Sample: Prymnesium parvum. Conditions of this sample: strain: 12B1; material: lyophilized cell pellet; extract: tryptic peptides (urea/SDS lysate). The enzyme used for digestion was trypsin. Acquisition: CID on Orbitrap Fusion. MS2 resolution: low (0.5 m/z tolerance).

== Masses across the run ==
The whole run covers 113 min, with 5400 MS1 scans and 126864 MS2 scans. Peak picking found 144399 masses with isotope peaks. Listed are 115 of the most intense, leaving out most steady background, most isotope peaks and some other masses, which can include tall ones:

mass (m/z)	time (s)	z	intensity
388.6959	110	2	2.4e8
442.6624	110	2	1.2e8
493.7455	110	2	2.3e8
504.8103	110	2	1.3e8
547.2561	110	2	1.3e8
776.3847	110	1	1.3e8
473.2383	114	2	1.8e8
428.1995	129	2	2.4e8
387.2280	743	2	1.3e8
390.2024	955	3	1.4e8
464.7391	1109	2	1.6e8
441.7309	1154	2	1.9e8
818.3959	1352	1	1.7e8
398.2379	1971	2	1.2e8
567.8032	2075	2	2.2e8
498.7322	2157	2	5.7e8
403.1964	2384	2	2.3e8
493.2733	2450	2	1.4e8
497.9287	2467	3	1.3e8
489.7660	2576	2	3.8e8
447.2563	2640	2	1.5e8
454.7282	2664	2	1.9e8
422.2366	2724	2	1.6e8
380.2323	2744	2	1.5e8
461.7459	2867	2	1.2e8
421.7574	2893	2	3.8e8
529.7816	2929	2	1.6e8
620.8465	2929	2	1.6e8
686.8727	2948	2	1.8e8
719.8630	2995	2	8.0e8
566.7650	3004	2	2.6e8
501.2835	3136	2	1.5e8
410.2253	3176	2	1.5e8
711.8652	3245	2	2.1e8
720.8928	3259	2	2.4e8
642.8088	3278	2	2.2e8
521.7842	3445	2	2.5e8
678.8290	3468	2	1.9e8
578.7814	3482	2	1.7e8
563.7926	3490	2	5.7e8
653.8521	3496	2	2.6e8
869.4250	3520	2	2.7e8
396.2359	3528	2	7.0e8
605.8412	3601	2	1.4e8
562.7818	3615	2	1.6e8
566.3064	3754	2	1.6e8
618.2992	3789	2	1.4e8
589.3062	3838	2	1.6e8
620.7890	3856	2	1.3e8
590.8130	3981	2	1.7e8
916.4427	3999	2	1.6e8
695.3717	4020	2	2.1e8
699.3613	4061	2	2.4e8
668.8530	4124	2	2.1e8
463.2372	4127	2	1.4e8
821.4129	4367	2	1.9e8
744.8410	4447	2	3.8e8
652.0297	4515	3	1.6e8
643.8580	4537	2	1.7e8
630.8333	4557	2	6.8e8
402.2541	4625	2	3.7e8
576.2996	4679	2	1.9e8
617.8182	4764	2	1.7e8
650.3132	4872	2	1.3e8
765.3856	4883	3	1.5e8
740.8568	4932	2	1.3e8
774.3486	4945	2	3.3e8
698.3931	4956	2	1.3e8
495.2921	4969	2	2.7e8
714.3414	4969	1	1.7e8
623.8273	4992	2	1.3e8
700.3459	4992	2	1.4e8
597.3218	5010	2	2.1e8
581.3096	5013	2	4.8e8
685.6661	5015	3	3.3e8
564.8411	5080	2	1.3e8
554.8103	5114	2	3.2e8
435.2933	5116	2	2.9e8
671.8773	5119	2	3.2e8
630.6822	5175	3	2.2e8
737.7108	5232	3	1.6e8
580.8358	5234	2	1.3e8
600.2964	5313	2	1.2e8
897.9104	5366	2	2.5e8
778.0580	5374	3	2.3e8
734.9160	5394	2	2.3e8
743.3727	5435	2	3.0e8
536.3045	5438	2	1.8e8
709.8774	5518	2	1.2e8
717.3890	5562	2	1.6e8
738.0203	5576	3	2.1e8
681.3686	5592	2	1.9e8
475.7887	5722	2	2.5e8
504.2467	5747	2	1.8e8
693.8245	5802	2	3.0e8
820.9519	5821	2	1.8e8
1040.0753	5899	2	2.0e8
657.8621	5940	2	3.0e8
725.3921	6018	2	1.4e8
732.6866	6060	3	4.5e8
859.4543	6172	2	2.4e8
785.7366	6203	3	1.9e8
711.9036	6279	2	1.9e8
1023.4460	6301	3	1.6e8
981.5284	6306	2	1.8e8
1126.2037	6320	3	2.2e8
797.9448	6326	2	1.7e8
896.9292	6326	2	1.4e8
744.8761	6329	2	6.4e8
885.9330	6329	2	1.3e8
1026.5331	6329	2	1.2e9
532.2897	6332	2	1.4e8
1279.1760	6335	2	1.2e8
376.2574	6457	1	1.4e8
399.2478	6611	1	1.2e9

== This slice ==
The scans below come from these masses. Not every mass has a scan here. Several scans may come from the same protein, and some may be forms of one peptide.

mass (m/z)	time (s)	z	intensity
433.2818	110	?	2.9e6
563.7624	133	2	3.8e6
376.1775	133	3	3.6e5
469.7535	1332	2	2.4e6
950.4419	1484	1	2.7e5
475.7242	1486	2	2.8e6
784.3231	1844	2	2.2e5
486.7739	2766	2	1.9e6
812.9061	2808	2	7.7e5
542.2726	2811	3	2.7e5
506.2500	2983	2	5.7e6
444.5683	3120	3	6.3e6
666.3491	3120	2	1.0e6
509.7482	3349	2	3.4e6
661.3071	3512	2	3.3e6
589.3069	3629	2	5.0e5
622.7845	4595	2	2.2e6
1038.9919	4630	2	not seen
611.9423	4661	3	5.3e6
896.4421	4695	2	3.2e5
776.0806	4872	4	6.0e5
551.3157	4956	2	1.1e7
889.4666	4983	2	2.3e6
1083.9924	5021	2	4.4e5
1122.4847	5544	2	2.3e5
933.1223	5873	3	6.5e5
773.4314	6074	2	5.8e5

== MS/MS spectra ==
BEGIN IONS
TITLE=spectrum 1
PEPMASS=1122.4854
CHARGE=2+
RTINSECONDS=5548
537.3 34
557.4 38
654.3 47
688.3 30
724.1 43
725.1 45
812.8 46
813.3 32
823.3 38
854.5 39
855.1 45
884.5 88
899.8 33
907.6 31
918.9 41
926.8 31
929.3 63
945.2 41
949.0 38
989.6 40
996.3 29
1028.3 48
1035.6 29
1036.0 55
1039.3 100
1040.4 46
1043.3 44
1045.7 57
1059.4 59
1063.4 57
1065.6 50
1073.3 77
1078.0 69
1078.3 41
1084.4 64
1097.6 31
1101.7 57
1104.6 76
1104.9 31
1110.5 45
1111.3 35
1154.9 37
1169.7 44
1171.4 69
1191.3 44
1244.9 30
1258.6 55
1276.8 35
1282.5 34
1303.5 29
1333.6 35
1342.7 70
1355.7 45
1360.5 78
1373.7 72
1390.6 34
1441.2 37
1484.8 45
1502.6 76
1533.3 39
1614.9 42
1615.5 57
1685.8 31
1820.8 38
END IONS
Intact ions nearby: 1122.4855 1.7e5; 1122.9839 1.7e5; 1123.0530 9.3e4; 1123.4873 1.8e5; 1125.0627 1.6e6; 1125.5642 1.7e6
Peak assignments: 724.1 = y6, 884.5 = y7, 1073.3 = b10, 1084.4 = y9, 1171.4 = y10, 1258.6 = y11, 1360.5 = b13, 1373.7 = y12, 1502.6 = y13, 1615.5 = y14
Match: DSNLQALEDSSSLC[Carbamidomethyl]ADEYAR (confidence 0.90)
Protein: Alpha,alpha-trehalose-phosphate synthase (UDP-forming) (AB1Y20_000127, A0AB34K7J9)

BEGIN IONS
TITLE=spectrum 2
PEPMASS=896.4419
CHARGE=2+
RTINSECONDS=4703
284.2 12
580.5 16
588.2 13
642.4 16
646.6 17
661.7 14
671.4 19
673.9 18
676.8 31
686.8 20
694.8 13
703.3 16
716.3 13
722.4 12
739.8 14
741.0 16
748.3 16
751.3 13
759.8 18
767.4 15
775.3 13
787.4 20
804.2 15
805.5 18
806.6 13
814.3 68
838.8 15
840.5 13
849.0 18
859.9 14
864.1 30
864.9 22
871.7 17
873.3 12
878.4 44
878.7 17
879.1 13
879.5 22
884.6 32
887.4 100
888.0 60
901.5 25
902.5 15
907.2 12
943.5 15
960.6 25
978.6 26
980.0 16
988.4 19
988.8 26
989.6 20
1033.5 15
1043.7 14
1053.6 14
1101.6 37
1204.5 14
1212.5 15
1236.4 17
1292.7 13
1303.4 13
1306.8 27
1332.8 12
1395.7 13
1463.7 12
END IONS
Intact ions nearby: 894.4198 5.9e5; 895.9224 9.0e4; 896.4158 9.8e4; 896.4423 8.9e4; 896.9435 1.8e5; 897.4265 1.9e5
Peak assignments: 588.2 = y5, 787.4 = b7-NH3, 804.2 = b7, 814.3 = y7, 873.3 = b8-H2O, 887.4 = precursor-H2O^2, 901.5 = y8, 902.5 = y8 iso1, 960.6 = b9-H2O, 978.6 = b9, 988.8 = y9, 989.6 = y9 iso1, 1101.6 = y10, 1204.5 = b11, 1463.7 = y13
Match: QAESFQISSPEVNVTR (confidence 0.90)
Protein: ubiquitinyl hydrolase 1 (AB1Y20_019635, A0AB34JUM4)

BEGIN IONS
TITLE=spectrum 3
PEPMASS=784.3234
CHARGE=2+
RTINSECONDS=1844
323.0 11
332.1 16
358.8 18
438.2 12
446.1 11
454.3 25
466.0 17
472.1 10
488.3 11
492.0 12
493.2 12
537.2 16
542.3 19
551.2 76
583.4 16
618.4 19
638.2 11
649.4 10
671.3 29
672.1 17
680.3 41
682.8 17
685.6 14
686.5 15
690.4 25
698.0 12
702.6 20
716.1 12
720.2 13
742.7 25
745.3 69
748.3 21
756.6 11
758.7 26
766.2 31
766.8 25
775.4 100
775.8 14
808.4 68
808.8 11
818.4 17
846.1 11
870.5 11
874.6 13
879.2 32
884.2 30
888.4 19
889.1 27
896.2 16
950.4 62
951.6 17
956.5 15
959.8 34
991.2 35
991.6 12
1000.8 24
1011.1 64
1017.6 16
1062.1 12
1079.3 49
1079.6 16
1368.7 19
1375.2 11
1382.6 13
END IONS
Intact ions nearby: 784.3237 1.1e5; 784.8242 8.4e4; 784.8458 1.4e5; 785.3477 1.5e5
Peak assignments: 446.1 = y3-H2O, 472.1 = b5-NH3, 551.2 = y4, 618.4 = b6, 649.4 = y11^2, 671.3 = b7-H2O, 680.3 = y5, 775.4 = precursor-H2O^2, 808.4 = y6, 870.5 = b9-H2O, 879.2 = y7, 888.4 = b9, 950.4 = y8, 1079.3 = y9, 1368.7 = y12
Match: QAASMEAAQESC[Carbamidomethyl]ER (confidence 0.99)
Protein: ubiquitinyl hydrolase 1 (AB1Y20_019635, A0AB34JUM4)

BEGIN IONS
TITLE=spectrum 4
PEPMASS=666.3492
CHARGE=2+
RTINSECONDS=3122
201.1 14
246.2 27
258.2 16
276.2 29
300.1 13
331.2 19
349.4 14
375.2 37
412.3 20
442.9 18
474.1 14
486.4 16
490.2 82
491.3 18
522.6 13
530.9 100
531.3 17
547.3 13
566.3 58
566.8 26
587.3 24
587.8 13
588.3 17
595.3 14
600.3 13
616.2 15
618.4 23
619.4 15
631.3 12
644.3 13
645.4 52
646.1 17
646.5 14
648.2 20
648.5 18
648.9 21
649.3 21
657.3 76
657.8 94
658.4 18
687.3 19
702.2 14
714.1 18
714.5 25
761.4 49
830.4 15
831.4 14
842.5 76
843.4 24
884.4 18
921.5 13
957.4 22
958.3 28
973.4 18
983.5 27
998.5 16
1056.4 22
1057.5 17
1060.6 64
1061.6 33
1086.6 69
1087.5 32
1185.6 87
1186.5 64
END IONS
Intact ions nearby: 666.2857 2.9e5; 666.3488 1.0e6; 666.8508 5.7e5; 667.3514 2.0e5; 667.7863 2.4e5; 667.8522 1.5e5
Peak assignments: 201.1 = b2, 246.2 = y2, 490.2 = y4, 491.3 = y4 iso1, 530.9 = y9^2, 566.3 = y10^2, 587.3 = y5-H2O, 657.8 = precursor-H2O^2, 761.4 = y6, 842.5 = b8, 843.4 = b8 iso1, 973.4 = b9, 1060.6 = y9, 1061.6 = y9 iso1, 1086.6 = b10, 1087.5 = b10 iso1, 1185.6 = b11, 1186.5 = b11 iso1
Match: SLAPSDRDMLVK (confidence 0.99)
Protein: Cyclic nucleotide-binding domain-containing protein (AB1Y20_006980, A0AB34J013)

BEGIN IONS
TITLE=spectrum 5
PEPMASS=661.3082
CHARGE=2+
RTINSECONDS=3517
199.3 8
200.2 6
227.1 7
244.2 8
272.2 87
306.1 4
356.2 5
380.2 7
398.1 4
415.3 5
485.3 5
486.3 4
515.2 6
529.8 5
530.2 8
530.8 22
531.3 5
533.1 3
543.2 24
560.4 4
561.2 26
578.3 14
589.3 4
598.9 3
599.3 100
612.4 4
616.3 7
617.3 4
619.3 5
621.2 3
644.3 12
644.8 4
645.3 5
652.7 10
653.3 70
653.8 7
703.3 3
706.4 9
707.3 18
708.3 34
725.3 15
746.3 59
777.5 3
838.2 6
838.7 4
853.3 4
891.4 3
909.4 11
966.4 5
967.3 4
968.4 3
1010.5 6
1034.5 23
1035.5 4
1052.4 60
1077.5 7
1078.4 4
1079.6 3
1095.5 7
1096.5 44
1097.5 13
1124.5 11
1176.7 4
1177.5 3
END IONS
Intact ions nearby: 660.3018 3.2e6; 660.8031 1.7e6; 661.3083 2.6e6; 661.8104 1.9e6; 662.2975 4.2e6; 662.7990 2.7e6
Peak assignments: 199.3 = a2, 227.1 = b2, 356.2 = b3, 485.3 = b4, 616.3 = b5, 617.3 = b5 iso1, 619.3 = y5, 653.3 = precursor-NH3^2, 703.3 = b6, 706.4 = y6, 966.4 = y8, 1077.5 = y9-H2O, 1095.5 = y9
Match: LIEEMSEEDVK (confidence 0.90)
Protein: MSP domain-containing protein (AB1Y20_013038, A0AB34IKE5)

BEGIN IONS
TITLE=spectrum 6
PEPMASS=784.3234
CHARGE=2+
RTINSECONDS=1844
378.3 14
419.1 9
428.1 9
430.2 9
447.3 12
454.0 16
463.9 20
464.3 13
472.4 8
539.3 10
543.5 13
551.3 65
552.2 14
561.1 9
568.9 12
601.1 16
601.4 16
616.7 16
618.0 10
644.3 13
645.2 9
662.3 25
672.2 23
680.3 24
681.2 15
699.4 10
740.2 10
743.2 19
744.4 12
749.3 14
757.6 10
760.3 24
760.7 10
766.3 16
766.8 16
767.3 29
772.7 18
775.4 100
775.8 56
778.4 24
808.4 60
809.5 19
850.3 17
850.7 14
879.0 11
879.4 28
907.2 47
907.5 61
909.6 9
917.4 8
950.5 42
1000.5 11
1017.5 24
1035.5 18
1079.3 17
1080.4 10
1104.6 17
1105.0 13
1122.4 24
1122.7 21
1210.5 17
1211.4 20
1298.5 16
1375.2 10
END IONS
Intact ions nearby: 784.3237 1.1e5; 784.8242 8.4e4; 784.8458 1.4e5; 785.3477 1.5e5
Same precursor as scan 3 and at about the same time. Recurring here: scan 3's y4, y5, y6, y7 and y8.
Peak assignments: 464.3 = y3, 551.3 = y4, 552.2 = y4 iso1, 662.3 = y5-H2O, 680.3 = y5, 760.3 = b8, 775.4 = precursor-H2O^2, 808.4 = y6, 809.5 = y6 iso1, 879.4 = y7, 950.5 = y8, 1000.5 = b10-NH3, 1017.5 = b10, 1104.6 = b11, 1210.5 = y10
Match: QAASMEAAQESC[Carbamidomethyl]ER (confidence 0.99)
Protein: ubiquitinyl hydrolase 1 (AB1Y20_019635, A0AB34JUM4)

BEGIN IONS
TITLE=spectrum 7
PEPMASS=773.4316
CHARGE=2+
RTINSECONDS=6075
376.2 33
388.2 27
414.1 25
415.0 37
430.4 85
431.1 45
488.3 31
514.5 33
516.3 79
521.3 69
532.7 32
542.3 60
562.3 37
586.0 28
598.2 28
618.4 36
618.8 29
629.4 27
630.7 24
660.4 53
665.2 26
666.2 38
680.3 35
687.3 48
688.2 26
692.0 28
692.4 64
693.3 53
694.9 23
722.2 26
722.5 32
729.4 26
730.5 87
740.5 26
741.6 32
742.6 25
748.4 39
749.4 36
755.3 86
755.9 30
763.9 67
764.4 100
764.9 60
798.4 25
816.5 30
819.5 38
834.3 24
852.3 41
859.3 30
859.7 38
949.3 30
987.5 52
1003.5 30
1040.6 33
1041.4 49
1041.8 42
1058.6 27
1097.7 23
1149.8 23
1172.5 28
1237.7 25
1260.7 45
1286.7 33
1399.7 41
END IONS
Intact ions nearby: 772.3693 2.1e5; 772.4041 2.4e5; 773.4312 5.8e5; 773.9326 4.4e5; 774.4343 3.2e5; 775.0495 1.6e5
Peak assignments: 388.2 = y3, 430.4 = y7^2, 488.3 = b4, 516.3 = y4, 629.4 = y5, 660.4 = y11^2, 687.3 = b6, 688.2 = b6 iso1, 730.5 = y6, 764.4 = precursor-H2O^2, 798.4 = b7-H2O, 816.5 = b7, 859.3 = y7, 987.5 = y8, 1058.6 = y9, 1172.5 = y10, 1286.7 = b11, 1399.7 = b12
Match: LLFNAQETLQQLK (confidence 0.99)
Protein: ubiquitinyl hydrolase 1 (AB1Y20_019635, A0AB34JUM4)

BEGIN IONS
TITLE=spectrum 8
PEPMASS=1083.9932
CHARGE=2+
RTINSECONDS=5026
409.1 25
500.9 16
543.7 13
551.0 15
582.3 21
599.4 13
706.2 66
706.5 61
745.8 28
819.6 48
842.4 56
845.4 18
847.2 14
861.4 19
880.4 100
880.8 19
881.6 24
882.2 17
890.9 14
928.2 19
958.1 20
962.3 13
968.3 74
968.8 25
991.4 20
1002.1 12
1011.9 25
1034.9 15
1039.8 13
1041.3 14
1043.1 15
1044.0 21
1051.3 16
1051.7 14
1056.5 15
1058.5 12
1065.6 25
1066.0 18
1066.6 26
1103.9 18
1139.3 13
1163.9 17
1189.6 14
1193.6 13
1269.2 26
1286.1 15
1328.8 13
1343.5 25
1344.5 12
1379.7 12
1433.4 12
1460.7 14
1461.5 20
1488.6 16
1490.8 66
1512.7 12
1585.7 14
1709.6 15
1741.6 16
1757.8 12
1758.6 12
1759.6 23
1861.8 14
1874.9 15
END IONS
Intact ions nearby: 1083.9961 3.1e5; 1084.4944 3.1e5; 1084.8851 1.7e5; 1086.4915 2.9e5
Peak assignments: 409.1 = y3, 582.3 = y11^2, 599.4 = b6-H2O, 706.2 = y6, 819.6 = y7, 962.3 = y20^2, 1058.5 = y10-H2O, 1461.5 = b16, 1741.6 = b19-NH3
Match: ENQSSAGGSDASGEALPSISFR (confidence 0.90)
Protein: Alpha,alpha-trehalose-phosphate synthase (UDP-forming) (AB1Y20_000127, A0AB34K7J9)

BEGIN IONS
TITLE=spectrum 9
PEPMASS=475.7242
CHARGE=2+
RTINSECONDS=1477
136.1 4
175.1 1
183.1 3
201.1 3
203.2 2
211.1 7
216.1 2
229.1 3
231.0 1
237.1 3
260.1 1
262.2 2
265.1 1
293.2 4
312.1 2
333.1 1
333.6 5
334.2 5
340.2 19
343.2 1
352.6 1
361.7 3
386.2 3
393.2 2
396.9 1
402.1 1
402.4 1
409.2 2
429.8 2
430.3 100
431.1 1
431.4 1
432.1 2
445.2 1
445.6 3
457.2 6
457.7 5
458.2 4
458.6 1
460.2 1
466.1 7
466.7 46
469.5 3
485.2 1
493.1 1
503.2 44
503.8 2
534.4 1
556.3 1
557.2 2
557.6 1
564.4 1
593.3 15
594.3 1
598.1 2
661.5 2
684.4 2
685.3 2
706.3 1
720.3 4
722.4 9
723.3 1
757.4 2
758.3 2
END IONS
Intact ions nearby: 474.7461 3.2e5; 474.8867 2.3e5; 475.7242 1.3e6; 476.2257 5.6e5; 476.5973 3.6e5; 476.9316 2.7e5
Peak assignments: 136.1 = Imm-Y, 201.1 = a2, 211.1 = b2-H2O, 229.1 = b2, 340.2 = b3-H2O, 361.7 = y6^2, 430.3 = y4, 466.7 = precursor-H2O^2, 503.2 = b4-H2O, 593.3 = y5, 594.3 = y5 iso1, 722.4 = y6, 723.3 = y6 iso1
Match: EVEYPADK (confidence 0.95)
Protein: Cyclic nucleotide-binding domain-containing protein (AB1Y20_006980, A0AB34J013)

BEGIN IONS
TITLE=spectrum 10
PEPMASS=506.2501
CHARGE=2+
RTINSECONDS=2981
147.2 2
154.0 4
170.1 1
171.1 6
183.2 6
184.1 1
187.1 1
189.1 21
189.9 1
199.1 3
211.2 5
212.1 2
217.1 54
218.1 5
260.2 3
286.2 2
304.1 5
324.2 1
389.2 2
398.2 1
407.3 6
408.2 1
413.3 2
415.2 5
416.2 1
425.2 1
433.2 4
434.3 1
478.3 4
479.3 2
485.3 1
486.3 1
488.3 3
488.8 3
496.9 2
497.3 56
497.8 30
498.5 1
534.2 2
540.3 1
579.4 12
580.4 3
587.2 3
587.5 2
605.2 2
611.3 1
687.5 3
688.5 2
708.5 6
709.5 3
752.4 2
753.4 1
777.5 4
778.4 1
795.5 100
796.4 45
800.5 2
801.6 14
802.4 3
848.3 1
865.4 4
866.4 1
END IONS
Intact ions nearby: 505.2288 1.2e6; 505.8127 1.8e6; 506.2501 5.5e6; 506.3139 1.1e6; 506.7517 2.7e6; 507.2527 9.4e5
Peak assignments: 147.2 = y1, 189.1 = a2, 199.1 = b2-H2O, 217.1 = b2, 260.2 = y2, 304.1 = b3, 407.3 = y3, 408.2 = y3 iso1, 415.2 = b4-H2O, 416.2 = b4-H2O iso1, 433.2 = b4, 434.3 = b4 iso1, 478.3 = y4, 479.3 = y4 iso1, 497.3 = precursor-H2O^2, 579.4 = y5, 580.4 = y5 iso1, 587.2 = b6-H2O, 605.2 = b6, 708.5 = y6, 709.5 = y6 iso1, 777.5 = y7-H2O, 795.5 = y7, 796.4 = y7 iso1, 865.4 = b8, 866.4 = b8 iso1
Match: SESETAFLK (confidence 0.99)
Protein: Cyclic nucleotide-binding domain-containing protein (AB1Y20_006980, A0AB34J013)

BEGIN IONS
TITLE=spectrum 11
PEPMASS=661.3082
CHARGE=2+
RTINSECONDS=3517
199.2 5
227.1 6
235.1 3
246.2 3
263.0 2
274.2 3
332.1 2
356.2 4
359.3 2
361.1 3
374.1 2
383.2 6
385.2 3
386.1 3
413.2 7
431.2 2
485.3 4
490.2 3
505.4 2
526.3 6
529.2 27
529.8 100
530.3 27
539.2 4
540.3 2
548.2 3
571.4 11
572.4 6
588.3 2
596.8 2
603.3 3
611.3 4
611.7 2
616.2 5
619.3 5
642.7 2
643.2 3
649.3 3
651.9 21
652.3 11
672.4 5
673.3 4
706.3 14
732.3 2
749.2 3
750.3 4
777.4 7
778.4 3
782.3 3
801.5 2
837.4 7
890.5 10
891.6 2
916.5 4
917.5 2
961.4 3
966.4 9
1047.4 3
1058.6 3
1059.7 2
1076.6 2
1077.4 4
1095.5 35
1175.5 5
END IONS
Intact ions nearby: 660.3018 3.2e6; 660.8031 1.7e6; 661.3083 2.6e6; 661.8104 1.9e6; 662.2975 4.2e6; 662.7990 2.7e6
Same precursor as scan 5 and at about the same time. The peaks in common include that scan's b2, b3, b4, b5, y5, y6, y8 and y9.
Peak assignments: 199.2 = a2, 227.1 = b2, 246.2 = y2, 356.2 = b3, 361.1 = y3, 485.3 = b4, 490.2 = y4, 548.2 = y9^2, 588.3 = a5, 616.2 = b5, 619.3 = y5, 652.3 = precursor-H2O^2, 706.3 = y6, 837.4 = y7, 961.4 = b8, 966.4 = y8, 1077.4 = y9-H2O, 1095.5 = y9, 1175.5 = b10
Match: LIEEMSEEDVK (confidence 0.99)
Protein: MSP domain-containing protein (AB1Y20_013038, A0AB34IKE5)

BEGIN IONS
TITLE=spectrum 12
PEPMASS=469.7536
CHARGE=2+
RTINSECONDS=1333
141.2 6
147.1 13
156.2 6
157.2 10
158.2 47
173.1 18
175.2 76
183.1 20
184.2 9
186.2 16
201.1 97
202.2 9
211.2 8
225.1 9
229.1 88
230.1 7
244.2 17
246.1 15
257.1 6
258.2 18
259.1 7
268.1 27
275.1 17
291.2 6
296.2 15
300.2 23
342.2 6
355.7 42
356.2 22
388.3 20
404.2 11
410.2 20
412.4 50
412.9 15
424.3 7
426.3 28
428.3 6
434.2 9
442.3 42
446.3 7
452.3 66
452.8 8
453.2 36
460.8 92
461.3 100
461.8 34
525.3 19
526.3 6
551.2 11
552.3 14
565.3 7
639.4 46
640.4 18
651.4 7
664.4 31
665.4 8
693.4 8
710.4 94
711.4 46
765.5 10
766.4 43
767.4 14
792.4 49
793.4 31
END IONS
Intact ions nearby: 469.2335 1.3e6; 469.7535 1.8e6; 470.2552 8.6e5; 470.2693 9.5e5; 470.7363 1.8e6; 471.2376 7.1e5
Peak assignments: 147.1 = y1, 201.1 = a2, 211.2 = b2-H2O, 229.1 = b2, 257.1 = y2-H2O, 258.2 = y2-NH3, 275.1 = y2, 300.2 = b3, 355.7 = y6^2, 388.3 = y3, 412.4 = y7^2, 460.8 = precursor-H2O^2, 525.3 = y4, 526.3 = y4 iso1, 551.2 = b5, 639.4 = y5, 640.4 = y5 iso1, 664.4 = b6, 665.4 = b6 iso1, 693.4 = y6-NH3, 710.4 = y6, 711.4 = y6 iso1, 792.4 = b7, 793.4 = b7 iso1
Match: DLANHLQK (confidence 0.99)
Protein: MSP domain-containing protein (AB1Y20_013038, A0AB34IKE5)

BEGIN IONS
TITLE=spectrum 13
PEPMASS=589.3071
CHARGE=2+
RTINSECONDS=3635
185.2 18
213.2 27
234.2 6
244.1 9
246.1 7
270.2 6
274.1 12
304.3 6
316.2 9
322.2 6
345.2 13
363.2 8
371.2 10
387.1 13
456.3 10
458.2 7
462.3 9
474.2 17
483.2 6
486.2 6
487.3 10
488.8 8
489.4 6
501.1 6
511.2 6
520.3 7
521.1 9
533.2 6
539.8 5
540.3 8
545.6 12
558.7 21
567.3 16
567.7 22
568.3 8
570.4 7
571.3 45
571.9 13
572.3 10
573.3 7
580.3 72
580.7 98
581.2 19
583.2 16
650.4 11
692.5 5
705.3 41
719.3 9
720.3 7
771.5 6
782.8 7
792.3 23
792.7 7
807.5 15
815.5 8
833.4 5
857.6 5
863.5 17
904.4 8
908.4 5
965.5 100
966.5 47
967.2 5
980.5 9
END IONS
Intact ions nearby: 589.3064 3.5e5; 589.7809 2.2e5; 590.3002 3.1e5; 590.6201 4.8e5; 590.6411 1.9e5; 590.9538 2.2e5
Peak assignments: 185.2 = a2, 213.2 = b2, 234.2 = y2, 270.2 = b3, 345.2 = y3-H2O, 363.2 = y3, 371.2 = b4, 462.3 = y4, 483.2 = y9^2, 486.2 = b5, 539.8 = y10^2, 567.3 = b6-H2O, 580.7 = precursor-H2O^2, 692.5 = y6, 807.5 = y7, 815.5 = b8, 908.4 = y8, 965.5 = y9, 966.5 = y9 iso1
Match: VLGTDVMVESK (confidence 0.99)
Protein: Alpha,alpha-trehalose-phosphate synthase (UDP-forming) (AB1Y20_000127, A0AB34K7J9)

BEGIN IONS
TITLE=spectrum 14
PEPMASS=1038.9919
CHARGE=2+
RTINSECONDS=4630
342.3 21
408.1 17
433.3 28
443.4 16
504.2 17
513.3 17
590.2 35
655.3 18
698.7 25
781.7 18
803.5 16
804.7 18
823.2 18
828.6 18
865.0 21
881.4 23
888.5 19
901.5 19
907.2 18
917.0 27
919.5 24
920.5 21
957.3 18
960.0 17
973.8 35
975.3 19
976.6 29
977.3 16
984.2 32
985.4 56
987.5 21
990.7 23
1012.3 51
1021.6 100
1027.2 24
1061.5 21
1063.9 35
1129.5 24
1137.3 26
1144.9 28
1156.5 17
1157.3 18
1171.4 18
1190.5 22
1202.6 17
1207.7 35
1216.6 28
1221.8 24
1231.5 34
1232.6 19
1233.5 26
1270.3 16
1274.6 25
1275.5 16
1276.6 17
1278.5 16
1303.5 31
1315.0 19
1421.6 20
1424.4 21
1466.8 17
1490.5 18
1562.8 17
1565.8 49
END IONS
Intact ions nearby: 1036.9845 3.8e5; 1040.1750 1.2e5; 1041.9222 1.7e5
Peak assignments: 590.2 = y5, 976.6 = y9, 1190.5 = y11-NH3, 1207.7 = y11, 1216.6 = b12, 1303.5 = b13, 1565.8 = y15
Match: VVQANAASEAC[Carbamidomethyl]DSAISQIDK (confidence 0.30); else something else (confidence 0.70)
Protein: ubiquitinyl hydrolase 1 (AB1Y20_019635, A0AB34JUM4), if the peptide is right

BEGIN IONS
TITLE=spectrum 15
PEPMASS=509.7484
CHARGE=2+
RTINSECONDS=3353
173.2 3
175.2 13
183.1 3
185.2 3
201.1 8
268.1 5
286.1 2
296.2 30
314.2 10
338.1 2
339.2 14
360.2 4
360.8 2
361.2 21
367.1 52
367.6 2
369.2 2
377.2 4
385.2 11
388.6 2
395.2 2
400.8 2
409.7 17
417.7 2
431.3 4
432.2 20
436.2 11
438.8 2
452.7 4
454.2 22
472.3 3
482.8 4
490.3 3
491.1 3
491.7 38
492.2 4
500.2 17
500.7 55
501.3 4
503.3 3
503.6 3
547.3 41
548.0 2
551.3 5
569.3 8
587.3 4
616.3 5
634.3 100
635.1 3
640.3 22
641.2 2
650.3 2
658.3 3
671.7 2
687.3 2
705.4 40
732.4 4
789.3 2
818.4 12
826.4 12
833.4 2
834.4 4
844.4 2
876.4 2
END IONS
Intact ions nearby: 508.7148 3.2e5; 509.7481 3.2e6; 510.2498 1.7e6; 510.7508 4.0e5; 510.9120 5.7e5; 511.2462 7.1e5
Peak assignments: 173.2 = a2, 175.2 = y1, 183.1 = b2-H2O, 201.1 = b2, 286.1 = a3, 296.2 = b3-H2O, 314.2 = b3, 361.2 = y2, 367.1 = b4-H2O, 385.2 = b4, 409.7 = y7^2, 432.2 = y3, 436.2 = y8-H2O^2, 454.2 = b5-H2O, 472.3 = b5, 500.7 = precursor-H2O^2, 547.3 = y4, 569.3 = b6-H2O, 587.3 = b6, 616.3 = y5-H2O, 634.3 = y5, 640.3 = b7-H2O, 641.2 = b7-H2O iso1, 658.3 = b7, 687.3 = y6-H2O, 705.4 = y6, 818.4 = y7, 826.4 = b8-H2O, 844.4 = b8
Match: EALASDAWR (confidence 0.99)
Protein: MSP domain-containing protein (AB1Y20_013038, A0AB34IKE5)

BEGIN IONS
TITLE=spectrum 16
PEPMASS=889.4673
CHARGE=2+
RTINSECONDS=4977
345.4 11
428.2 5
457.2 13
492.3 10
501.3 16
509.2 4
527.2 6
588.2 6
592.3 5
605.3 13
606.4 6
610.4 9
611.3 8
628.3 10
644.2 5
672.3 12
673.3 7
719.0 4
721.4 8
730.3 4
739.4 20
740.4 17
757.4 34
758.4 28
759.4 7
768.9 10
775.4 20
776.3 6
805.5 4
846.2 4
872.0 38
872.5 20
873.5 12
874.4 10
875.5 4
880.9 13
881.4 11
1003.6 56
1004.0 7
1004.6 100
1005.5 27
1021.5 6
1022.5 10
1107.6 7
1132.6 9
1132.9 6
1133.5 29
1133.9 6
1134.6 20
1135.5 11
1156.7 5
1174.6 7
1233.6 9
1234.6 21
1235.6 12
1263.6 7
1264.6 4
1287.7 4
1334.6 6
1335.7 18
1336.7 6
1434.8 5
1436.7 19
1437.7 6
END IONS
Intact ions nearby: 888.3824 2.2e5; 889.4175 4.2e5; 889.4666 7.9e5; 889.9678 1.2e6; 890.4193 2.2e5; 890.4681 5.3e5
Peak assignments: 345.4 = y3, 492.3 = y4, 527.2 = b6-H2O, 605.3 = y5, 606.4 = y5 iso1, 628.3 = b7-H2O, 757.4 = b8-H2O, 775.4 = b8, 776.3 = b8 iso1, 805.5 = y7, 872.5 = b9, 873.5 = b9 iso1, 1003.6 = y9, 1132.6 = y10, 1156.7 = b12-NH3, 1233.6 = y11, 1334.6 = y12
Match: AATVTTTEPTTVLM[Oxidation]LGR (confidence 0.99)
Protein: Cyclic nucleotide-binding domain-containing protein (AB1Y20_006980, A0AB34J013)

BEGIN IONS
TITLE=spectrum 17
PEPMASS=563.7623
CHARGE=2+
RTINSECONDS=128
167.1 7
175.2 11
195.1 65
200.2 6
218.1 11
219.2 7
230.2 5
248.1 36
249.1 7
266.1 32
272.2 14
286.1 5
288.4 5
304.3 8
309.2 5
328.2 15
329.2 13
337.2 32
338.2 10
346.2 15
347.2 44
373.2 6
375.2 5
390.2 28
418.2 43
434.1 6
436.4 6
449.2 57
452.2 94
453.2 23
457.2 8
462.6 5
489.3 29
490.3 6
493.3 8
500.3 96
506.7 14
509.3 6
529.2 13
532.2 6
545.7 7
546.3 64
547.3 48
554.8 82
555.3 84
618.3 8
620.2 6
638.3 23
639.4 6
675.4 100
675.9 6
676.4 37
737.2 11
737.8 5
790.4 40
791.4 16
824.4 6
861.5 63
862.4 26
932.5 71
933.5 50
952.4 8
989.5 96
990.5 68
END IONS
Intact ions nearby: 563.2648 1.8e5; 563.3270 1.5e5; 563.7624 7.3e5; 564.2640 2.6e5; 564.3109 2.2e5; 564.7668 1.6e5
Peak assignments: 167.1 = a2, 175.2 = y1, 195.1 = b2, 248.1 = b3-H2O, 266.1 = b3, 286.1 = y2-NH3, 309.2 = a4, 337.2 = b4, 373.2 = y3-NH3, 390.2 = y3, 434.1 = b5-H2O, 452.2 = b5, 453.2 = b5 iso1, 489.3 = y4, 490.3 = y4 iso1, 509.3 = b6, 554.8 = precursor-H2O^2, 618.3 = y5, 638.3 = b7, 639.4 = b7 iso1, 675.4 = y6, 737.2 = b8, 790.4 = y7, 791.4 = y7 iso1, 824.4 = b9, 861.5 = y8, 862.4 = y8 iso1, 932.5 = y9, 933.5 = y9 iso1, 952.4 = b10, 989.5 = y10, 990.5 = y10 iso1
Match: HGAADGEVSQR (confidence 0.99)
Protein: MSP domain-containing protein (AB1Y20_013038, A0AB34IKE5)

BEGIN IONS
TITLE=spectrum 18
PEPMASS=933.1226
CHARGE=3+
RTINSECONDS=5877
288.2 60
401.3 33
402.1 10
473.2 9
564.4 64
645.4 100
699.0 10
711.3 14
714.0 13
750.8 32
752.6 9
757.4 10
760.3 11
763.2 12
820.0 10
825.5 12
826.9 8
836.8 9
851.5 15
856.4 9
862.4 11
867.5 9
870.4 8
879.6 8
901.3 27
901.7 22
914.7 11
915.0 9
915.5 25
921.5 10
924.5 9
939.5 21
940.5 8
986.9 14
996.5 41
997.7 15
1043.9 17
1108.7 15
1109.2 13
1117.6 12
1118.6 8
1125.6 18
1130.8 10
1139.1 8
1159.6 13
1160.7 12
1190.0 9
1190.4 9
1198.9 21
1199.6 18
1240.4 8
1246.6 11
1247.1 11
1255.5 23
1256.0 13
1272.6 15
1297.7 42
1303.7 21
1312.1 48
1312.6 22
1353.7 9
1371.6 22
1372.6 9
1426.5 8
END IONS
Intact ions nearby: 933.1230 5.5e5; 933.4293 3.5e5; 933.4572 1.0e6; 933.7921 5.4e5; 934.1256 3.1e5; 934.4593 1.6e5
Peak assignments: 288.2 = y2, 401.3 = y3, 402.1 = y3 iso1, 564.4 = y4, 711.3 = y5, 714.0 = y12^2, 750.8 = b13^2, 763.2 = y13^2, 820.0 = y14^2, 825.5 = y6, 836.8 = b15^2, 867.5 = y15-H2O^2, 901.3 = b16^2, 939.5 = y7, 940.5 = y7 iso1, 986.9 = b18^2, 996.5 = y8, 1043.9 = b19^2, 1117.6 = b20^2, 1125.6 = y9, 1139.1 = y20^2, 1159.6 = b10, 1190.0 = b21-H2O^2, 1198.9 = b21^2, 1240.4 = y10, 1246.6 = b22-H2O^2, 1256.0 = b22^2, 1272.6 = b11, 1297.7 = y11, 1312.1 = b23^2, 1353.7 = b12-H2O, 1371.6 = b12, 1372.6 = b12 iso1, 1426.5 = y12
Match: EVEYPADKNIIVEGDEGNNFYIIR (confidence 0.99)
Protein: Cyclic nucleotide-binding domain-containing protein (AB1Y20_006980, A0AB34J013)

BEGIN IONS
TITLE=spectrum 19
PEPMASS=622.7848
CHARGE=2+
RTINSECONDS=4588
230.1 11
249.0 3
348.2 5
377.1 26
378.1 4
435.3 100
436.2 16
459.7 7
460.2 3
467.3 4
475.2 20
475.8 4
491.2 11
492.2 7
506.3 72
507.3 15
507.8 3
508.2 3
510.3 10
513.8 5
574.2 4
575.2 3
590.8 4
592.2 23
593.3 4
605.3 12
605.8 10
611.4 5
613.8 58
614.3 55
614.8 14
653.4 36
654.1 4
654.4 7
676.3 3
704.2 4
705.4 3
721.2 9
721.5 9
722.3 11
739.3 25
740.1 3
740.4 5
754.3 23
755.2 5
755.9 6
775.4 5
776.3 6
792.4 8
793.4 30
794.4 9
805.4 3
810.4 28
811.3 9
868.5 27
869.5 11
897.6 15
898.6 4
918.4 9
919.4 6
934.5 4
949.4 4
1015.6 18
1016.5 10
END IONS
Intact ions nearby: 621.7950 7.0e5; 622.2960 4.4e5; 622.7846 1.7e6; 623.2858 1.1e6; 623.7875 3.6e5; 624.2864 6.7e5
Peak assignments: 230.1 = b2, 377.1 = b3, 378.1 = b3 iso1, 435.3 = y3, 436.2 = y3 iso1, 491.2 = b4, 506.3 = y4, 507.3 = y4 iso1, 574.2 = b5-H2O, 592.2 = b5, 593.3 = b5 iso1, 613.8 = precursor-H2O^2, 653.4 = y5, 722.3 = b6-NH3, 739.3 = b6, 754.3 = y6, 755.2 = y6 iso1, 792.4 = b7-H2O, 793.4 = b7-NH3, 794.4 = b7-NH3 iso1, 810.4 = b7, 811.3 = b7 iso1, 868.5 = y7, 869.5 = y7 iso1, 1015.6 = y8, 1016.5 = y8 iso1
Match: NDFNTFAPYR (confidence 0.99)
Protein: MSP domain-containing protein (AB1Y20_013038, A0AB34IKE5)

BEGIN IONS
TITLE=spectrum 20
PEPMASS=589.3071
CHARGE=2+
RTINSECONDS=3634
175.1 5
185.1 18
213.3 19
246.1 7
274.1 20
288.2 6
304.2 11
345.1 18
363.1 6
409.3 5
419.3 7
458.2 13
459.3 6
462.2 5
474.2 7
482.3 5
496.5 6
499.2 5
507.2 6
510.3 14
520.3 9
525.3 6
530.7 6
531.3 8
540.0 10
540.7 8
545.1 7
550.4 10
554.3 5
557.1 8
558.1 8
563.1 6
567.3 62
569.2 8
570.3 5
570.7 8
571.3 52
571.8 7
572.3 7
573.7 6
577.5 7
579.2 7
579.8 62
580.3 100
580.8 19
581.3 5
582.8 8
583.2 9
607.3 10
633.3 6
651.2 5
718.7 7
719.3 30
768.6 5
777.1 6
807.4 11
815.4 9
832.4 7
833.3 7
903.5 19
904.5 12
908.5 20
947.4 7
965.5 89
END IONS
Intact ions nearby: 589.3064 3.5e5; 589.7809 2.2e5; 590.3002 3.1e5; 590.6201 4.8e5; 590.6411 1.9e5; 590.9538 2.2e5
Same precursor as scan 13 and at about the same time. The peaks in common include scan 13's b2, b8, y3, y4, y7, y8, y9 and y10^2.
Peak assignments: 185.1 = a2, 213.3 = b2, 345.1 = y3-H2O, 363.1 = y3, 458.2 = a5, 462.2 = y4, 540.0 = y10^2, 567.3 = b6-H2O, 580.3 = precursor-H2O^2, 807.4 = y7, 815.4 = b8, 908.5 = y8, 947.4 = y9-H2O, 965.5 = y9
Match: VLGTDVMVESK (confidence 0.99)
Protein: Alpha,alpha-trehalose-phosphate synthase (UDP-forming) (AB1Y20_000127, A0AB34K7J9)

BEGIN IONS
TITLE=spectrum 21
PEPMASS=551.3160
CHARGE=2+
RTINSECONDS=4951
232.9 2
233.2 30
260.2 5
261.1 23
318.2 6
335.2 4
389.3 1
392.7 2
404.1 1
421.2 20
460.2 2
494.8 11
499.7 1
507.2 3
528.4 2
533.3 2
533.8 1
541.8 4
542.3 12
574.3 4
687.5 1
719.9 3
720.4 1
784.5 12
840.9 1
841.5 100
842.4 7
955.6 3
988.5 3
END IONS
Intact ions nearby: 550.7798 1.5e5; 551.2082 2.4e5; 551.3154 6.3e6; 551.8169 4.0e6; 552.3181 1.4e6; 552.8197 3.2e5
Peak assignments: 233.2 = a2, 260.2 = y2, 261.1 = b2, 318.2 = b3, 335.2 = y6-H2O^2, 389.3 = y3, 392.7 = y7^2, 421.2 = y8^2, 460.2 = y4, 494.8 = y9^2, 528.4 = b5, 542.3 = precursor-H2O^2, 574.3 = y5, 784.5 = y7, 841.5 = y8, 842.4 = b8, 955.6 = b9, 988.5 = y9
Match: LFGPINAEIK (confidence 0.99)
Protein: Cyclic nucleotide-binding domain-containing protein (AB1Y20_006980, A0AB34J013)

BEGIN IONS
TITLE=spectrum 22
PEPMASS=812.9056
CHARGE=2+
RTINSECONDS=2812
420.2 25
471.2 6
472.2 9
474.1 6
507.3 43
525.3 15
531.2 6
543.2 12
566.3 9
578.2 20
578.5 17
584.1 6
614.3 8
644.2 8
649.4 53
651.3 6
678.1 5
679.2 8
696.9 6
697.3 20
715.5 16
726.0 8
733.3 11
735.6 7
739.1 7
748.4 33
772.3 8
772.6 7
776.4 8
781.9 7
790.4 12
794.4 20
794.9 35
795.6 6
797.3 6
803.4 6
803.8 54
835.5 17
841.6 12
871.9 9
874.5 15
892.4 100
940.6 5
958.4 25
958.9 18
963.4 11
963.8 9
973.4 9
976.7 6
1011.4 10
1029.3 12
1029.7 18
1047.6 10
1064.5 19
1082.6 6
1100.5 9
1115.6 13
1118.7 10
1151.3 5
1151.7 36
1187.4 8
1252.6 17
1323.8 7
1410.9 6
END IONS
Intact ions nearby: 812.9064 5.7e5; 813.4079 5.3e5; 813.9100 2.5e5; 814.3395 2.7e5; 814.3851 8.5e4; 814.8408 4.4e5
Peak assignments: 420.2 = y4, 474.1 = b5, 507.3 = y5, 578.2 = y6, 649.4 = y7, 696.9 = y16-H2O^2, 715.5 = b8-H2O, 733.3 = b8, 748.4 = y8, 790.4 = b9, 803.8 = precursor-H2O^2, 835.5 = y9, 874.5 = y10-H2O, 892.4 = y10, 958.4 = b11-H2O, 963.4 = y11, 976.7 = b11, 1047.6 = b12, 1064.5 = y12, 1100.5 = b13-H2O, 1118.7 = b13, 1151.7 = y13, 1252.6 = y14, 1323.8 = y15
Match: TLSATSTAGSVAASSGTR (confidence 0.99)
Protein: Alpha,alpha-trehalose-phosphate synthase (UDP-forming) (AB1Y20_000127, A0AB34K7J9)

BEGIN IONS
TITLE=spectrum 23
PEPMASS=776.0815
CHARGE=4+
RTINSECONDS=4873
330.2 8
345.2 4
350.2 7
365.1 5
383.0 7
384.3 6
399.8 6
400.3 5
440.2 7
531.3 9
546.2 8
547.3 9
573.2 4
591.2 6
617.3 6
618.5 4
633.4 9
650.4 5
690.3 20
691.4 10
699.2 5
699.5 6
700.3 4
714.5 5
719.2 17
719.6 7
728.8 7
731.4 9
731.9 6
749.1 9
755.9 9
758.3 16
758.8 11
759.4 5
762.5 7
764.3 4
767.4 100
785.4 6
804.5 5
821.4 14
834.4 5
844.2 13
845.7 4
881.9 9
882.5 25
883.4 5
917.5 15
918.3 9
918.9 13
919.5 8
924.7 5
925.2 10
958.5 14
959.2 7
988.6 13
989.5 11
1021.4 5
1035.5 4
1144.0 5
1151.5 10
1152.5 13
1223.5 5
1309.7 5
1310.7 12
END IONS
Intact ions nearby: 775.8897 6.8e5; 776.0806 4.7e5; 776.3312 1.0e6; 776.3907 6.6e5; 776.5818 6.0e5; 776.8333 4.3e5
Peak assignments: 330.2 = b3, 350.2 = y6^2, 399.8 = y7^2, 400.3 = y3, 440.2 = b4-H2O, 531.3 = y4, 573.2 = b5, 699.5 = y6, 758.3 = b13-H2O^2, 767.4 = b13^2, 958.5 = y24^3, 1021.4 = b17^2, 1152.5 = b19^2
Match: DLTQDDEDDEDEIIEEHM[Oxidation]DVPAMKPR (confidence 0.90)
Protein: Cyclic nucleotide-binding domain-containing protein (AB1Y20_006980, A0AB34J013)

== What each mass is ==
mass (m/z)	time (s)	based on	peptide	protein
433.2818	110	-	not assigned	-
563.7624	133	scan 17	HGAADGEVSQR	MSP domain-containing protein (A0AB34IKE5)
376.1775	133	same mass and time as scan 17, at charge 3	HGAADGEVSQR	MSP domain-containing protein (A0AB34IKE5)
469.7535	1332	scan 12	DLANHLQK	MSP domain-containing protein (A0AB34IKE5)
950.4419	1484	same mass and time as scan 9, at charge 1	EVEYPADK	Cyclic nucleotide-binding domain-containing protein (A0AB34J013)
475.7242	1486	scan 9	EVEYPADK	Cyclic nucleotide-binding domain-containing protein (A0AB34J013)
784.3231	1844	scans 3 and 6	QAASMEAAQESC[Carbamidomethyl]ER	ubiquitinyl hydrolase 1 (A0AB34JUM4)
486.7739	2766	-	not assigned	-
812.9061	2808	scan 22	TLSATSTAGSVAASSGTR	Alpha,alpha-trehalose-phosphate synthase (UDP-forming) (A0AB34K7J9)
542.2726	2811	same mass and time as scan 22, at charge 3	TLSATSTAGSVAASSGTR	Alpha,alpha-trehalose-phosphate synthase (UDP-forming) (A0AB34K7J9)
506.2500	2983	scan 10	SESETAFLK	Cyclic nucleotide-binding domain-containing protein (A0AB34J013)
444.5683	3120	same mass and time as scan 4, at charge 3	SLAPSDRDMLVK	Cyclic nucleotide-binding domain-containing protein (A0AB34J013)
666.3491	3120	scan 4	SLAPSDRDMLVK	Cyclic nucleotide-binding domain-containing protein (A0AB34J013)
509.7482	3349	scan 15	EALASDAWR	MSP domain-containing protein (A0AB34IKE5)
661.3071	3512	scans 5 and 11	LIEEMSEEDVK	MSP domain-containing protein (A0AB34IKE5)
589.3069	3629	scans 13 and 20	VLGTDVMVESK	Alpha,alpha-trehalose-phosphate synthase (UDP-forming) (A0AB34K7J9)
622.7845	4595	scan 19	NDFNTFAPYR	MSP domain-containing protein (A0AB34IKE5)
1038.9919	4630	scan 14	VVQANAASEAC[Carbamidomethyl]DSAISQIDK (only a guess)	ubiquitinyl hydrolase 1 (A0AB34JUM4), if the peptide is right
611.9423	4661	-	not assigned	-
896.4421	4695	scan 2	QAESFQISSPEVNVTR	ubiquitinyl hydrolase 1 (A0AB34JUM4)
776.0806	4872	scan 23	DLTQDDEDDEDEIIEEHM[Oxidation]DVPAMKPR	Cyclic nucleotide-binding domain-containing protein (A0AB34J013)
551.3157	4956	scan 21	LFGPINAEIK	Cyclic nucleotide-binding domain-containing protein (A0AB34J013)
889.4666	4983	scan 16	AATVTTTEPTTVLM[Oxidation]LGR	Cyclic nucleotide-binding domain-containing protein (A0AB34J013)
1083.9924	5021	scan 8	ENQSSAGGSDASGEALPSISFR	Alpha,alpha-trehalose-phosphate synthase (UDP-forming) (A0AB34K7J9)
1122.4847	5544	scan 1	DSNLQALEDSSSLC[Carbamidomethyl]ADEYAR	Alpha,alpha-trehalose-phosphate synthase (UDP-forming) (A0AB34K7J9)
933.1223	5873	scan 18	EVEYPADKNIIVEGDEGNNFYIIR	Cyclic nucleotide-binding domain-containing protein (A0AB34J013)
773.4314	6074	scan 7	LLFNAQETLQQLK	ubiquitinyl hydrolase 1 (A0AB34JUM4)

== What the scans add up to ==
- Scans 1, 8, 13, 20 and 22: 4 peptides of Alpha,alpha-trehalose-phosphate synthase (UDP-forming) (AB1Y20_000127, A0AB34K7J9). These scans cover residues 193-210, 474-484, 958-977 and 1199-1220 of its 1435 residues.
- Scans 2, 3, 6 and 7: 3 peptides of ubiquitinyl hydrolase 1 (AB1Y20_019635, A0AB34JUM4). These scans cover residues 987-1002, 2205-2218 and 3294-3306 of its 6363 residues. Scan 14 may belong here too.
- Scans 4, 9, 10, 16, 18, 21 and 23: 7 peptides of Cyclic nucleotide-binding domain-containing protein (AB1Y20_006980, A0AB34J013). These scans cover residues 46-71, 96-104, 115-126, 251-274, 309-325 and 331-340 of its 348 residues.
- Scans 5, 11, 12, 15, 17 and 19: 5 peptides of MSP domain-containing protein (AB1Y20_013038, A0AB34IKE5). These scans cover residues 145-155, 206-233 and 280-289 of its 353 residues.